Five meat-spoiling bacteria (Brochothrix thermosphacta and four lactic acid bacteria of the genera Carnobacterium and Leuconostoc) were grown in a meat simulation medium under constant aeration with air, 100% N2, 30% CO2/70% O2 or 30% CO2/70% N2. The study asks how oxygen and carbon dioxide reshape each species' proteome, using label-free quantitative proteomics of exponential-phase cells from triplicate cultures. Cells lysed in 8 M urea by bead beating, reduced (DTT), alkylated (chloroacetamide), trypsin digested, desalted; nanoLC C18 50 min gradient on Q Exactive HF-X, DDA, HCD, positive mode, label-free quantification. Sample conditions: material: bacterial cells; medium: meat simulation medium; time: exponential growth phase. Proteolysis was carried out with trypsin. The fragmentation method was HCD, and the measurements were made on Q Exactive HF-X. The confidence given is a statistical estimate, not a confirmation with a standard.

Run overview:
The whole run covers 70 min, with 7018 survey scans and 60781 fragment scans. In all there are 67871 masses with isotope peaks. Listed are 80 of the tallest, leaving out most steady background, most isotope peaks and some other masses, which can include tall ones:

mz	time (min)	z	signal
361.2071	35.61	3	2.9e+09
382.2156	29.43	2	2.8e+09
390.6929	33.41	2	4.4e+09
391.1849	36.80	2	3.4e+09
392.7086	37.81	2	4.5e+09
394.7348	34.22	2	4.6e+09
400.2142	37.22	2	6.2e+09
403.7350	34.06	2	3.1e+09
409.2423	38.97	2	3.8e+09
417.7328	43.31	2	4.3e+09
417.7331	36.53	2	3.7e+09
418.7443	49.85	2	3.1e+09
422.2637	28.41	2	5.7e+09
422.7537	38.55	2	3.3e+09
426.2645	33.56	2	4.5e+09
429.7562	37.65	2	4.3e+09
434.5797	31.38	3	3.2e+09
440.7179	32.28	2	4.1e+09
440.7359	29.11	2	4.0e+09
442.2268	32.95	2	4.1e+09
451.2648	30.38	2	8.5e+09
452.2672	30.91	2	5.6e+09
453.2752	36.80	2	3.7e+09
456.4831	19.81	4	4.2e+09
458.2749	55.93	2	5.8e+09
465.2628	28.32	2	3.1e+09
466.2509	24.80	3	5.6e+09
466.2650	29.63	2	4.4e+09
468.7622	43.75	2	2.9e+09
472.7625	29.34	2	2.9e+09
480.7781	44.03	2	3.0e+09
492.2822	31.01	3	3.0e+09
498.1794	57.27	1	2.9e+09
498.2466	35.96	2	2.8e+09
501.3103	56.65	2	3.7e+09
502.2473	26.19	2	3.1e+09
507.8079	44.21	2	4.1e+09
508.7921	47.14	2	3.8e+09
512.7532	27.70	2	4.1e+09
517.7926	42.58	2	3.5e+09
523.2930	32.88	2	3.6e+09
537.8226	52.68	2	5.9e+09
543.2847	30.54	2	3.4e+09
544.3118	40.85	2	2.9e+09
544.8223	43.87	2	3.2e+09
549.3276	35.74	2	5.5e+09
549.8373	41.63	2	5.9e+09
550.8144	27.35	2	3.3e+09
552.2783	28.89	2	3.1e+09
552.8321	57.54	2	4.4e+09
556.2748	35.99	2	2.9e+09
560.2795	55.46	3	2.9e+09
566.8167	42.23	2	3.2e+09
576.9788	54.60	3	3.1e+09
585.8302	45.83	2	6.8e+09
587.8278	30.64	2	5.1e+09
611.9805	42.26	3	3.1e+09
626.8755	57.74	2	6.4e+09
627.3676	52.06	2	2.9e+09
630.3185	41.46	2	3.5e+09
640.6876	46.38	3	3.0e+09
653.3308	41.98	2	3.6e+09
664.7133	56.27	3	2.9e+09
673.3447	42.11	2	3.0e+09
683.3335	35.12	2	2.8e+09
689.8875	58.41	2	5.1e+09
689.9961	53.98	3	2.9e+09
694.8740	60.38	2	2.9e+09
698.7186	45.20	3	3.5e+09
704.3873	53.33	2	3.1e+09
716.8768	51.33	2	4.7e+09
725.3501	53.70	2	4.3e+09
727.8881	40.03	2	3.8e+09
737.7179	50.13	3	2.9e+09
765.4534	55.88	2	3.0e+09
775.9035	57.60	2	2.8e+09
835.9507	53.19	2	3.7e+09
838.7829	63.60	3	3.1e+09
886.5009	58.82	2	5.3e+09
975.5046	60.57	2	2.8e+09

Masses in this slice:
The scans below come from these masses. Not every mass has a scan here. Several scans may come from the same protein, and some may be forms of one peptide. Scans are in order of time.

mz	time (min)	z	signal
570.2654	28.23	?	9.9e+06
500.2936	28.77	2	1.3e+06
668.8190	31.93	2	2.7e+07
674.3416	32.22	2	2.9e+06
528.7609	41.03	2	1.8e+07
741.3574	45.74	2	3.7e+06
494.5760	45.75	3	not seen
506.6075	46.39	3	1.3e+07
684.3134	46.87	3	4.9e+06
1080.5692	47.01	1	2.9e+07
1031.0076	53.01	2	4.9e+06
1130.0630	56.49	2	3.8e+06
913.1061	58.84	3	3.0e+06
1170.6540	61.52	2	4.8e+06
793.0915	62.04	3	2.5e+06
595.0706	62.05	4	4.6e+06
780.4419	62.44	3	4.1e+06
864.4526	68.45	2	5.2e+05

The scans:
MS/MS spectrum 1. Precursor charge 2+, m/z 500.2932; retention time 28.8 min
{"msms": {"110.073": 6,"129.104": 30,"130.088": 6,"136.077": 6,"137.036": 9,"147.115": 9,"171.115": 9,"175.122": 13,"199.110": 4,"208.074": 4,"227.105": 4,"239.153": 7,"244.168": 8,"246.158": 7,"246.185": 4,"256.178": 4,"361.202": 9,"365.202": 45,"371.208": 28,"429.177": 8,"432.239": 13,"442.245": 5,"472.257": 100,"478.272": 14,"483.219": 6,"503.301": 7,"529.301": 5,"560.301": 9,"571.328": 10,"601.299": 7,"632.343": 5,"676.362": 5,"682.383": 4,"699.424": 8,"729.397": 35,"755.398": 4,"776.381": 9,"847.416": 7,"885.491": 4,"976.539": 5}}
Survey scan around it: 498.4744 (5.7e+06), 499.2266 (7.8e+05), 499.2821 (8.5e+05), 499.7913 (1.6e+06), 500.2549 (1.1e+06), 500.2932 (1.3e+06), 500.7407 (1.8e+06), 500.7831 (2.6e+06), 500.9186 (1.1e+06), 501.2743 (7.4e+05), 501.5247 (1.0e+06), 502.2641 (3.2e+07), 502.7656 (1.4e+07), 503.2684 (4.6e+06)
Peaks accounted for:
mz,ion
129.104,y1-H2O
130.088,y1-NH3
147.115,y1
171.115,b2
365.202,y6++
478.272,b5-H2O
503.301,y4
632.343,y5
729.397,y6
885.491,y8
Putative peptide: LGVPEAERK as its M+1 isotope (99%)
Source protein: Iron-sulfur cluster assembly protein SufB (C122C_1620, A0ABM9V7A9)

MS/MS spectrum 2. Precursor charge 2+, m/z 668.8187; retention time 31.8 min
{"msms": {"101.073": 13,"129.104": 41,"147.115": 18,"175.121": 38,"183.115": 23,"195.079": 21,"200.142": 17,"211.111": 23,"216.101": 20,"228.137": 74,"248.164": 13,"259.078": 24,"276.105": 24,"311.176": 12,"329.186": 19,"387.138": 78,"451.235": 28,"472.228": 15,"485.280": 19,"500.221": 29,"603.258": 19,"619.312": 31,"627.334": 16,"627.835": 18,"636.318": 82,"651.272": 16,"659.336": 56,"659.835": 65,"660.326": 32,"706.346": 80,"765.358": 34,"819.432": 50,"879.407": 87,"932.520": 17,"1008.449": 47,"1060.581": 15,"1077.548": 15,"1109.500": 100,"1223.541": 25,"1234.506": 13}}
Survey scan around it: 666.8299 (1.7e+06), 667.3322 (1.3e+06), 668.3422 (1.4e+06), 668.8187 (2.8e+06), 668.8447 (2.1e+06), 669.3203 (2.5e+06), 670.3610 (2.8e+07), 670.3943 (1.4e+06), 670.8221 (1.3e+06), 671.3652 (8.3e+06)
Peaks accounted for:
mz,ion
101.073,imm(Q)
175.121,y1
200.142,a2
211.111,b2-NH3
216.101,int NT
228.137,b2
311.176,b3-H2O
329.186,b3
451.235,y3
636.318,y5
765.358,y6
879.407,y7
1008.449,y8
1109.500,y9
1223.541,y10
Putative peptide: INTENEGQFER (99%)
Source protein: Iron-sulfur cluster assembly protein SufB (C122C_1620, A0ABM9V7A9)
Probably mixed in: QM[+15.9949]QLLSGGEQTK/2 at m/z 668.34, with y1 147.115, y2 248.164, b2 276.105, y6 619.312, y7 706.346, y8 819.432, y9 932.520, y10 1060.581

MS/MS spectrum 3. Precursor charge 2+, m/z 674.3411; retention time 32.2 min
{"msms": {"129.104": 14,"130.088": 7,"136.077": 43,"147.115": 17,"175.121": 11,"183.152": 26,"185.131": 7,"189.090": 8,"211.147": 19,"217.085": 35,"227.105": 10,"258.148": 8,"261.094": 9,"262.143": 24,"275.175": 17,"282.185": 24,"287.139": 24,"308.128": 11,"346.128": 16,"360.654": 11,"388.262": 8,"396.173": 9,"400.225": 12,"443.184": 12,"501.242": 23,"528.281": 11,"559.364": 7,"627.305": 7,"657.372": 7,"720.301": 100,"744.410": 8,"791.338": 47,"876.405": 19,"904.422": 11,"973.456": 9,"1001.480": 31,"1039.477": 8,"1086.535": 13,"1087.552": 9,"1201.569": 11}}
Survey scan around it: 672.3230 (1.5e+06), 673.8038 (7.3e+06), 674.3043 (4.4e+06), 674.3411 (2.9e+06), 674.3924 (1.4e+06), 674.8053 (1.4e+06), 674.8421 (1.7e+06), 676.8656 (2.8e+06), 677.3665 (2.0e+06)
Peaks accounted for:
mz,ion
129.104,y1-H2O
130.088,y1-NH3
147.115,y1
261.094,b2
262.143,y2
627.305,b5-H2O
973.456,b8
1086.535,b9
1201.569,b10
Putative peptide: MEIDRQEAIDK (80%)
Source protein: Iron-sulfur cluster assembly protein SufB (C122C_1620, A0ABM9V7A9), if the peptide is right

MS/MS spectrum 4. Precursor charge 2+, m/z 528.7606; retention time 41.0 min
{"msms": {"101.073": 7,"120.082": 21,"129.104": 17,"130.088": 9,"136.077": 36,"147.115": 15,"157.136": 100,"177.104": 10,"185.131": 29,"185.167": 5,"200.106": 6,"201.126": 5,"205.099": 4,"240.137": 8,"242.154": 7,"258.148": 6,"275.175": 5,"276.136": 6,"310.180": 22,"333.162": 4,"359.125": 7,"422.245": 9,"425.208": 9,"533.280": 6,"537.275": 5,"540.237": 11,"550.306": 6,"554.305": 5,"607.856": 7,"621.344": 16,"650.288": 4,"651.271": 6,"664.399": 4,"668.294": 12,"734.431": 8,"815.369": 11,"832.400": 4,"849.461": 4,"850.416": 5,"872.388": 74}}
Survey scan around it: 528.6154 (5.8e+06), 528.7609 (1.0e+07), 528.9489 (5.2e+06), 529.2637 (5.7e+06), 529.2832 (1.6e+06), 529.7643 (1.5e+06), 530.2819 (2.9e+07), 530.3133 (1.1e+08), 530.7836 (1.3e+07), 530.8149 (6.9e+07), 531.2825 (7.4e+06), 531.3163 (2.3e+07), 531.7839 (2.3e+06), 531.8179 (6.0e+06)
Peaks accounted for:
mz,ion
101.073,imm(Q)
120.082,imm(F)
129.104,y1-H2O
130.088,y1-NH3
136.077,imm(Y)
147.115,y1
157.136,a2
177.104,int GF-CO
185.131,b2
205.099,int GF
242.154,b3
276.136,int FQ
310.180,y2
333.162,int GFQ
359.125,int QDD
425.208,y3
540.237,y4
650.288,y5-H2O
651.271,y5-NH3
668.294,y5
815.369,y6
872.388,y7
Putative peptide: ALGFQDDYK (99%)
Source protein: Iron-sulfur cluster assembly protein SufB (C122C_1620, A0ABM9V7A9)
Probably mixed in: EKVTNYDLAQFQK/3 at m/z 528.61, with b2 258.148, y2 275.175, y3 422.245, y4 550.306, y5 621.344, y6 734.431, y7 849.461

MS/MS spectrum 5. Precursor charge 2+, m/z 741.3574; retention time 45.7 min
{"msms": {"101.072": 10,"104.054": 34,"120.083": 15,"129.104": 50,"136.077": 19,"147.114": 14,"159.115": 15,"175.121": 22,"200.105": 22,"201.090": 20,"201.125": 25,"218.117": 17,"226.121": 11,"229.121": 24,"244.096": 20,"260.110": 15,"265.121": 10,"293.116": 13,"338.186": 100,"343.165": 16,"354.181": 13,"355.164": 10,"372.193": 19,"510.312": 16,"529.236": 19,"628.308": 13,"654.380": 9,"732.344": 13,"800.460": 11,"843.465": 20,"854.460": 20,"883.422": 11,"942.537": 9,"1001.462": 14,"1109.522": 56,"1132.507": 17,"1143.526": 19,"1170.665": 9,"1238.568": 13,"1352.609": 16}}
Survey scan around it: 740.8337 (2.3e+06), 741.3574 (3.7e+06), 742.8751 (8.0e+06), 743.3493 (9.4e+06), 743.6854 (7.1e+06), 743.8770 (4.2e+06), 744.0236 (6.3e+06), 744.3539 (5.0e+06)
Peaks accounted for:
mz,ion
104.054,imm(M)
136.077,imm(Y)
175.121,y1
201.125,int LD-CO
226.121,b2-NH3
229.121,int LD
244.096,int NE
338.186,y2
354.181,b3-H2O
355.164,b3-NH3
372.193,b3
732.344,precursor-NH3++
883.422,y6
1109.522,y8
1143.526,b9
1238.568,y9
1352.609,y10
Putative peptide: KNEPEWMLDYR as its M+1 isotope (99%)
Source protein: Iron-sulfur cluster assembly protein SufB (C122C_1620, A0ABM9V7A9) (or a close relative)

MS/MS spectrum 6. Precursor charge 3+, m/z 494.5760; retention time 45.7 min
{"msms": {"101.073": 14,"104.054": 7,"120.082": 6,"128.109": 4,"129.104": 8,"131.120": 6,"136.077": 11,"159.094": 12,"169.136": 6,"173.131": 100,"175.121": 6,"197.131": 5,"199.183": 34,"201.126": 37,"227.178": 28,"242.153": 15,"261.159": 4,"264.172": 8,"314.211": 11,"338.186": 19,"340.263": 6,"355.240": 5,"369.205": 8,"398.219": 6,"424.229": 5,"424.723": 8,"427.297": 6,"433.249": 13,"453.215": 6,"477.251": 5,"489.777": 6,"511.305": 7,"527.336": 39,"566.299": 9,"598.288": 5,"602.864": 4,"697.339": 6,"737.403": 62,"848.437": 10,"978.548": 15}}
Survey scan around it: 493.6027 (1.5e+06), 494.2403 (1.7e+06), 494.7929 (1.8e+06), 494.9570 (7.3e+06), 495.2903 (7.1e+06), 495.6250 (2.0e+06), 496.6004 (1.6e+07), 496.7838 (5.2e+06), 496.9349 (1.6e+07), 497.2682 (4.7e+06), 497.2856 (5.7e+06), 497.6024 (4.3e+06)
Peaks accounted for:
mz,ion
104.054,imm(M)
136.077,imm(Y)
159.094,imm(W)
175.121,y1
338.186,y2
453.215,y3
566.299,y4
598.288,b5
697.339,y5
Putative peptide: KNEPEWMLDYR as its M+1 isotope (90%)
Source protein: Iron-sulfur cluster assembly protein SufB (C122C_1620, A0ABM9V7A9) (or a close relative)

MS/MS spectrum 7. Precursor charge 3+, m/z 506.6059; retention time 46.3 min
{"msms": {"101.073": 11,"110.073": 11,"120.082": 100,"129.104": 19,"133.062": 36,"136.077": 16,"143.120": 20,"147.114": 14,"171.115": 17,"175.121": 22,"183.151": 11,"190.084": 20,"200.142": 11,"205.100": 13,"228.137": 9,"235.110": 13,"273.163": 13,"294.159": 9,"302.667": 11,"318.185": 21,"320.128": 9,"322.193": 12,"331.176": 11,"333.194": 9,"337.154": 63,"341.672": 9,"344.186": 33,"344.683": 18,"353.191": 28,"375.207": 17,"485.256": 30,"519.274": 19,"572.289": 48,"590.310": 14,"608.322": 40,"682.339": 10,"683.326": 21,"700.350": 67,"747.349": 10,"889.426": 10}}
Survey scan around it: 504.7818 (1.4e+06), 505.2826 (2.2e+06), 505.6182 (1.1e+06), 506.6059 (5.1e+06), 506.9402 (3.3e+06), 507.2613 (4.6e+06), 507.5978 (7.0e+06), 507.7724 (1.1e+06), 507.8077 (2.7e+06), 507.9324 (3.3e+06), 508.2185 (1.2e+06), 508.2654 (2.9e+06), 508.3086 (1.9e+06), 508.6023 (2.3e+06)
Peaks accounted for:
mz,ion
101.073,imm(Q)
110.073,imm(H)
120.082,imm(F)
129.104,a2
136.077,imm(Y)
175.121,y1
294.159,b3
322.193,y2
341.672,y5-H2O++
344.186,b7-H2O++
353.191,b7++
485.256,y3
572.289,y4
590.310,b6-H2O
608.322,b6
682.339,y5-H2O
683.326,y5-NH3
700.350,y5
Putative peptide: GVHVNTPIQSYFR (99%)
Source protein: Iron-sulfur cluster assembly protein SufB (C122C_1620, A0ABM9V7A9)
Probably mixed in: RAQEFDAALWGTR/3 at m/z 507.60, with y3 333.194, y4 519.274, b6 747.349, b8 889.426

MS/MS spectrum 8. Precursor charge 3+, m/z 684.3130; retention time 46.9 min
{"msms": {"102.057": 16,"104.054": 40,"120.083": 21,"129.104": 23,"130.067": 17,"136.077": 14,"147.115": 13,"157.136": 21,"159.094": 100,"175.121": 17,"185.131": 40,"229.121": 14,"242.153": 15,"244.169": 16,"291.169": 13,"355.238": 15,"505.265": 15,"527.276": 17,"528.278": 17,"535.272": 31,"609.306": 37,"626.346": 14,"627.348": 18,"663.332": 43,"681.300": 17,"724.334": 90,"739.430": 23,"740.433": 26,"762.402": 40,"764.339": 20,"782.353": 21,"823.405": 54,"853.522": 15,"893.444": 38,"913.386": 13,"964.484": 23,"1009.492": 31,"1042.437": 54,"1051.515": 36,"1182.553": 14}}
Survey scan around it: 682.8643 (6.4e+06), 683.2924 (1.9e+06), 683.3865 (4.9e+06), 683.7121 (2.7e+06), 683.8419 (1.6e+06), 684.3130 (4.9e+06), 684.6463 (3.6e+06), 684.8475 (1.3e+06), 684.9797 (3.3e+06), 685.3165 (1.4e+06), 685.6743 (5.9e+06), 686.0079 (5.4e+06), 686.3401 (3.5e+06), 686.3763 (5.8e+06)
Peaks accounted for:
mz,ion
102.057,imm(E)
104.054,imm(M)
120.083,imm(F)
129.104,y1-H2O
147.115,y1
159.094,imm(W)
291.169,y3
609.306,y6
681.300,b7
724.334,y7
764.339,b8-H2O
782.353,b8
823.405,y8
913.386,b9
1009.492,y9
1042.437,b10
Putative peptide: ASAHENATMEWVDGNFGSK (99%)
Source protein: Iron-sulfur cluster assembly protein SufB (C122C_1620, A0ABM9V7A9)
Probably mixed in: LAMSAMVQGTAMR/2 at m/z 683.84, with y1 175.121, b2 185.131, y5 535.272, y6 663.332, y7 762.402, y8 893.444, y9 964.484, y10 1051.515, y11 1182.553

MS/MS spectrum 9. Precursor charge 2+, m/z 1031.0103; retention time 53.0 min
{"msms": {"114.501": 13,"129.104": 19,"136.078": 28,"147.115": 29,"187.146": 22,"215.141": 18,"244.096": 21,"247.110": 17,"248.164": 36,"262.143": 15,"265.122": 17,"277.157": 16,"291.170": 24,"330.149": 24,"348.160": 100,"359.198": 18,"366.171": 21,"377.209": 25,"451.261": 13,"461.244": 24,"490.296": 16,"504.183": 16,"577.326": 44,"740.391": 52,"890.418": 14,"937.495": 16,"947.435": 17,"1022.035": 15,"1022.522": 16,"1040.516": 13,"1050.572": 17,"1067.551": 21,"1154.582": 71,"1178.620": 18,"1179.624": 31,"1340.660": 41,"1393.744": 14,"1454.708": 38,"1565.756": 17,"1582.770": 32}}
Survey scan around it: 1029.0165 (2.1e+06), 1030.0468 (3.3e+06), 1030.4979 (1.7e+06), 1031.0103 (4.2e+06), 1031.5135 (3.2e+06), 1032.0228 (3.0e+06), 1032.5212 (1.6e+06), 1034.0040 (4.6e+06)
Peaks accounted for:
mz,ion
129.104,y1-H2O
136.078,imm(Y)
147.115,y1
187.146,int TI-CO
215.141,int TI
247.110,b2-H2O
248.164,y2
265.122,b2
348.160,b3-H2O
359.198,y3-H2O
366.171,b3
377.209,y3
461.244,b4-H2O
490.296,y4
577.326,y5
740.391,y6
890.418,b7-NH3
1067.551,y9
1154.582,y10
1340.660,y11
1454.708,y12
1565.756,y13-NH3
1582.770,y13
Putative peptide: YTTIQNWSNNVYSLETK (99%)
Source protein: Iron-sulfur cluster assembly protein SufB (C122C_1620, A0ABM9V7A9)

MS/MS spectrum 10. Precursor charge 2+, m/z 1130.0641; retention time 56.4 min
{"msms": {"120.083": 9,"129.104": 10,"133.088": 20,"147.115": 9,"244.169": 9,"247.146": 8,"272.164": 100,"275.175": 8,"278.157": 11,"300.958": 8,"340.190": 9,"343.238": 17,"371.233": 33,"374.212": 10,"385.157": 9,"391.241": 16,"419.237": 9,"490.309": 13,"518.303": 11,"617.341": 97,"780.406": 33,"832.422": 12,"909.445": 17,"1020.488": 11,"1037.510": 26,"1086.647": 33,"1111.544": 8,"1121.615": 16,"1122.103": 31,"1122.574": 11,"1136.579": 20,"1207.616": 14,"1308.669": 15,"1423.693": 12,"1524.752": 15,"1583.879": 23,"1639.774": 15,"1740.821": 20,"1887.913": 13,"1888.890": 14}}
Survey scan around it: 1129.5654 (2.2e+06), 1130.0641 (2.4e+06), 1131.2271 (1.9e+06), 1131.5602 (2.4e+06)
Peaks accounted for:
mz,ion
120.083,imm(F)
129.104,y1-H2O
147.115,y1
244.169,a3
247.146,int VF
272.164,b3
278.157,y2
340.190,int PEL
343.238,a4
371.233,b4
374.212,y3-NH3
391.241,y3
490.309,a5
518.303,b5
617.341,y5
780.406,y6
909.445,y7
1020.488,y8-NH3
1037.510,y8
1136.579,y9
1207.616,y10
1308.669,y11
1423.693,y12
1524.752,y13
1639.774,y14
1740.821,y15
Putative peptide: TGIVFTDTDTAVQEYPELMK as its M+1 isotope (99%)
Source protein: a variant or close relative of Iron-sulfur cluster assembly protein SufB (C122C_1620, A0ABM9V7A9)

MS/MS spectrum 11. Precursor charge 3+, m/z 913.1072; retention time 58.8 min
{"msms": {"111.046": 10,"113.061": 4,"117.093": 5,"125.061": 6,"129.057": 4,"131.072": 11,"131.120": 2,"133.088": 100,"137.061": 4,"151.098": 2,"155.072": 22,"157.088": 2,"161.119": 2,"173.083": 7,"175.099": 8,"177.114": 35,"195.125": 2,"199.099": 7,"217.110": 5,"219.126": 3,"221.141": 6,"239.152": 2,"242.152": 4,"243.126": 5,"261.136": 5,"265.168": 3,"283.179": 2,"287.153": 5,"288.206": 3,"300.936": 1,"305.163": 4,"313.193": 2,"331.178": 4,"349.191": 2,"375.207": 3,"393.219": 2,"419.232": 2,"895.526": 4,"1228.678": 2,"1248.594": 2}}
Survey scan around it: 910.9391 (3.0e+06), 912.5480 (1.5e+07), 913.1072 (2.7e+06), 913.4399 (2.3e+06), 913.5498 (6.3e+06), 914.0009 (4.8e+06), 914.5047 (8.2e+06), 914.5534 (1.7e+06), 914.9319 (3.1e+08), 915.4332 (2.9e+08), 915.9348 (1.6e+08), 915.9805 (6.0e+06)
Peaks accounted for:
mz,ion
242.152,b2
288.206,y2
313.193,b3
1248.594,y21++
Putative peptide: LQAYQTYLDMPMHSWGPDLSDIR (60%)
Source protein: Iron-sulfur cluster assembly protein SufB (C122C_1620, A0ABM9V7A9), if the peptide is right

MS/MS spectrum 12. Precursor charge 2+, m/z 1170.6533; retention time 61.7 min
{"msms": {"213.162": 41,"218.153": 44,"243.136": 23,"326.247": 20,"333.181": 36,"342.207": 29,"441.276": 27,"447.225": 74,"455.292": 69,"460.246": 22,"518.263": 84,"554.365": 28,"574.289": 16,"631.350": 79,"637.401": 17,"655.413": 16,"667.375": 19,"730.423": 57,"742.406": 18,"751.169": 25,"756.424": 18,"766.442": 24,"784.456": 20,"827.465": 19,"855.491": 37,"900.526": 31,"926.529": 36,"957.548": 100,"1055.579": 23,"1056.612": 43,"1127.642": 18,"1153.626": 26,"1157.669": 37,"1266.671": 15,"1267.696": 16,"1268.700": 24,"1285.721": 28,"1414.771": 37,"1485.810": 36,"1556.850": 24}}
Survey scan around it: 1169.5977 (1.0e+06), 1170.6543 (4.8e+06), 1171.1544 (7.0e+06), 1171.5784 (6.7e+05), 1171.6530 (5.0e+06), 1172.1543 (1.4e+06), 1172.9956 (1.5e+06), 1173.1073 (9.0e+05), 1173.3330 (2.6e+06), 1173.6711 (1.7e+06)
Peaks accounted for:
mz,ion
213.162,b2
218.153,y2
243.136,int IE
326.247,b3
333.181,y3
342.207,int IEV
447.225,y4
455.292,b4
518.263,y5
554.365,b5
631.350,y6
637.401,b6-H2O
655.413,b6
730.423,y7
766.442,b7-H2O
784.456,b7
855.491,b8
900.526,y9
926.529,b9
957.548,y10
1055.579,b10
1056.612,y11
1157.669,y12
1266.671,b12-H2O
1268.700,y13-NH3
1285.721,y13
1414.771,y14
1485.810,y15
1556.850,y16
Putative peptide: VIIEVTEAAEQTVGGIVLANN[+0.9840]AK (98%)
Source protein: Co-chaperonin GroES (groES, A0AB35G1H9)

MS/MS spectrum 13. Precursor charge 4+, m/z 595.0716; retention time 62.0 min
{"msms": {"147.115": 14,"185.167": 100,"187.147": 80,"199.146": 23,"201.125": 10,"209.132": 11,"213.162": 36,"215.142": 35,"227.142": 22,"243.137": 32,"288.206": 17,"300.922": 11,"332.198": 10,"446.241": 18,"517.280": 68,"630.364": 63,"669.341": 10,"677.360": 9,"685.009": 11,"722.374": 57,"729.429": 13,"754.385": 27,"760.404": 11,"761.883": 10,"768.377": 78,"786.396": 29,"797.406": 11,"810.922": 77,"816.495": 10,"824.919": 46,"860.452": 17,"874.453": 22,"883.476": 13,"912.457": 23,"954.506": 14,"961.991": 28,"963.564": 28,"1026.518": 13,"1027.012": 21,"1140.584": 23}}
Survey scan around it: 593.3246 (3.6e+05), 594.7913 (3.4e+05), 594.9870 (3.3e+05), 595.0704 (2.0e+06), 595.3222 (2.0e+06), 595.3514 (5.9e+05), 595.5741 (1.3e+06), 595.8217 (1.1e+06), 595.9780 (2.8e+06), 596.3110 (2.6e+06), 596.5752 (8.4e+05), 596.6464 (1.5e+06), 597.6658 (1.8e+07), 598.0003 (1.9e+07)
Peaks accounted for:
mz,ion
147.115,y1
185.167,a2
201.125,y2-NH3
213.162,b2
332.198,y3
446.241,y4
517.280,y5
630.364,y6
729.429,y7
761.883,y15++
797.406,y16++
912.457,y18++
961.991,y19++
1026.518,y20++
1027.012,y20++ isotope
Putative peptide: VIIEVTEAAEQTVGGIVLANNAK and a calcium ion in place of two protons (+37.947 Da), position not fixed by the fragments (90%)
Source protein: Co-chaperonin GroES (groES, A0AB35G1H9)

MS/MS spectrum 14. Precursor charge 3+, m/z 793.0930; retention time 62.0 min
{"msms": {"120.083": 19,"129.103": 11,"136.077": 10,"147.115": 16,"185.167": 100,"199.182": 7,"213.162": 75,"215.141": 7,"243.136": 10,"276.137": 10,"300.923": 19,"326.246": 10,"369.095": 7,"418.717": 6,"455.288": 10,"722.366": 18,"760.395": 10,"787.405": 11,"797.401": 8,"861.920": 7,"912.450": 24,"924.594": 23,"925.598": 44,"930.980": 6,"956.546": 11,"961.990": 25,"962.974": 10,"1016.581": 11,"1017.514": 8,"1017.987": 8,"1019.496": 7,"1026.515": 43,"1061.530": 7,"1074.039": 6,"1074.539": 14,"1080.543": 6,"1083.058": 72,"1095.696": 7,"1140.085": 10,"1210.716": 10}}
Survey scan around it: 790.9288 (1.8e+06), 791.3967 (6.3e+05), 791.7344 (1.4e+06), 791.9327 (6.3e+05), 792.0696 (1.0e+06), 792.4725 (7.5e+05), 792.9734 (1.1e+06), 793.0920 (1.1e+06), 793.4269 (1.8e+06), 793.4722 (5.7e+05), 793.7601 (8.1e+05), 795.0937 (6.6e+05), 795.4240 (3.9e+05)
Peaks accounted for:
mz,ion
129.103,y1-H2O
147.115,y1
185.167,a2
213.162,b2
215.141,int IE-CO
243.136,int IE
326.246,b3
455.288,b4
722.366,y21+++
787.405,precursor-NH3+++
797.401,y16++
861.920,y17++
912.450,y18++
956.546,y10
961.990,y19++
1017.514,y20-H2O++
1017.987,y20-NH3++
1026.515,y20++
1074.039,y21-H2O++
1074.539,y21-NH3++
1083.058,y21++
Putative peptide: VIIEVTEAAEQTVGGIVLANNAK, carrying a calcium ion in place of two protons (+37.947 Da) at an undetermined site (40%)
Source protein: Co-chaperonin GroES (groES, A0AB35G1H9), if the peptide is right

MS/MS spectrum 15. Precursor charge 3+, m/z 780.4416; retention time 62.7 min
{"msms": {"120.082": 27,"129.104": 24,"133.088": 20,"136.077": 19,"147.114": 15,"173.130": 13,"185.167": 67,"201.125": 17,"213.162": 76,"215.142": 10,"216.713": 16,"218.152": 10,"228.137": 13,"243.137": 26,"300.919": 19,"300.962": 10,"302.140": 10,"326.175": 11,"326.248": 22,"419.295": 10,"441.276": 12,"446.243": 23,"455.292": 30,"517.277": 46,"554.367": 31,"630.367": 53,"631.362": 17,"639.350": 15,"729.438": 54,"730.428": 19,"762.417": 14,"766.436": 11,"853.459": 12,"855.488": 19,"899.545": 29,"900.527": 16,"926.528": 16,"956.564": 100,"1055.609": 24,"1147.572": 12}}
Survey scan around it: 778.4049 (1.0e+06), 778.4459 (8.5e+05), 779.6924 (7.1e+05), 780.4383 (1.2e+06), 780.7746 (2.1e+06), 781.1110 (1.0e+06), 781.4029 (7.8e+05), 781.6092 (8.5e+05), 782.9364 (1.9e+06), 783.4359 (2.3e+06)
Compared with scan 12, the neutral mass is about 0.99 Da lighter. Recurring here: that scan's b2, b3, b4, b5, b8, b9 and y2. Shifted by that mass: that scan's y4 to 446.243, y5 to 517.277, y6 to 630.367, y7 to 729.438, y9 to 899.545.
Peaks accounted for:
mz,ion
129.104,y1-H2O
147.114,y1
185.167,a2
201.125,y2-NH3
213.162,b2
215.142,int IE-CO
218.152,y2
228.137,int GGI
243.137,int IE
302.140,int TEA
326.248,b3
446.243,y4
455.292,b4
517.277,y5
554.367,b5
630.367,y6
729.438,y7
766.436,b7-H2O
855.488,b8
899.545,y9
926.528,b9
956.564,y10
Putative peptide: VIIEVTEAAEQTVGGIVLANNAK (99%)
Source protein: Co-chaperonin GroES (groES, A0AB35G1H9)

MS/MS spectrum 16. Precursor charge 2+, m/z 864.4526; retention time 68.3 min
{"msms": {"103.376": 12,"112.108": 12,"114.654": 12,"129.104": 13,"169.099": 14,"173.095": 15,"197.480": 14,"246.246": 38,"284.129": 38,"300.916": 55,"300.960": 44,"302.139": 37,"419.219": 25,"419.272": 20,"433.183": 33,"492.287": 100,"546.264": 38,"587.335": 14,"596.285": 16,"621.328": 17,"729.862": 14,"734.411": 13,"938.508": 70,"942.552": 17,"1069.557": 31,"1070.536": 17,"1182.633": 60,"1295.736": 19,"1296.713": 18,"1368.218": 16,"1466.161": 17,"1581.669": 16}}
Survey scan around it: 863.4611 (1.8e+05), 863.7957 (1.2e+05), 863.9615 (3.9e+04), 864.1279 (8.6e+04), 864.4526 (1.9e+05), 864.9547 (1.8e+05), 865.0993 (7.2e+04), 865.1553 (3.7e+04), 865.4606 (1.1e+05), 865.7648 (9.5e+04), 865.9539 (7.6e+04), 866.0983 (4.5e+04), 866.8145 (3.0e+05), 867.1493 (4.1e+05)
Peaks accounted for:
mz,ion
129.104,y1-H2O
173.095,b2
284.129,b3-H2O
302.139,b3
433.183,b4
492.287,y4
546.264,b5
621.328,y5
734.411,y6
938.508,y8
1069.557,y9
1182.633,y10
1295.736,y11
Putative peptide: ATEMIIMGFIEPFTK (99%)
Source protein: Iron-sulfur cluster assembly protein SufB (C122C_1620, A0ABM9V7A9)

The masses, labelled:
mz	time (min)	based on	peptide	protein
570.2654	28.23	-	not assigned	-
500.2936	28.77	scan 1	LGVPEAERK as its M+1 isotope	Iron-sulfur cluster assembly protein SufB (A0ABM9V7A9)
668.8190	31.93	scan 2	INTENEGQFER	Iron-sulfur cluster assembly protein SufB (A0ABM9V7A9)
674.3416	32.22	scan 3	MEIDRQEAIDK (uncertain)	Iron-sulfur cluster assembly protein SufB (A0ABM9V7A9), if the peptide is right
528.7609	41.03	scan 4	ALGFQDDYK	Iron-sulfur cluster assembly protein SufB (A0ABM9V7A9)
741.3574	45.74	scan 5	KNEPEWMLDYR as its M+1 isotope	Iron-sulfur cluster assembly protein SufB (A0ABM9V7A9) (or a close relative)
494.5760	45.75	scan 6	KNEPEWMLDYR as its M+1 isotope	Iron-sulfur cluster assembly protein SufB (A0ABM9V7A9) (or a close relative)
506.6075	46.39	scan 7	GVHVNTPIQSYFR	Iron-sulfur cluster assembly protein SufB (A0ABM9V7A9)
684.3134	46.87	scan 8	ASAHENATMEWVDGNFGSK	Iron-sulfur cluster assembly protein SufB (A0ABM9V7A9)
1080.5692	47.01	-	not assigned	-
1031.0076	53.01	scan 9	YTTIQNWSNNVYSLETK	Iron-sulfur cluster assembly protein SufB (A0ABM9V7A9)
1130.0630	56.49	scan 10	TGIVFTDTDTAVQEYPELMK as its M+1 isotope	a variant or close relative of Iron-sulfur cluster assembly protein SufB (A0ABM9V7A9)
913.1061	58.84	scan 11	LQAYQTYLDMPMHSWGPDLSDIR (uncertain)	Iron-sulfur cluster assembly protein SufB (A0ABM9V7A9), if the peptide is right
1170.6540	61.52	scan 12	VIIEVTEAAEQTVGGIVLANN[+0.9840]AK	groES
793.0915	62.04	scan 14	VIIEVTEAAEQTVGGIVLANNAK plus a calcium ion in place of two protons (+37.947 Da), site not determined (only a guess)	groES, if the peptide is right
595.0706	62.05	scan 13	VIIEVTEAAEQTVGGIVLANNAK, carrying a calcium ion in place of two protons (+37.947 Da) at an undetermined site	groES
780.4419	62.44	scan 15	VIIEVTEAAEQTVGGIVLANNAK	groES
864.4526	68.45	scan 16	ATEMIIMGFIEPFTK	Iron-sulfur cluster assembly protein SufB (A0ABM9V7A9)

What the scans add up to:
- Scans 1, 2, 4, 5, 6, 7, 8, 9, 10 and 16: 9 peptides of Iron-sulfur cluster assembly protein SufB (C122C_1620, A0ABM9V7A9) or of its close relatives. Scans 3 and 11 may belong here too.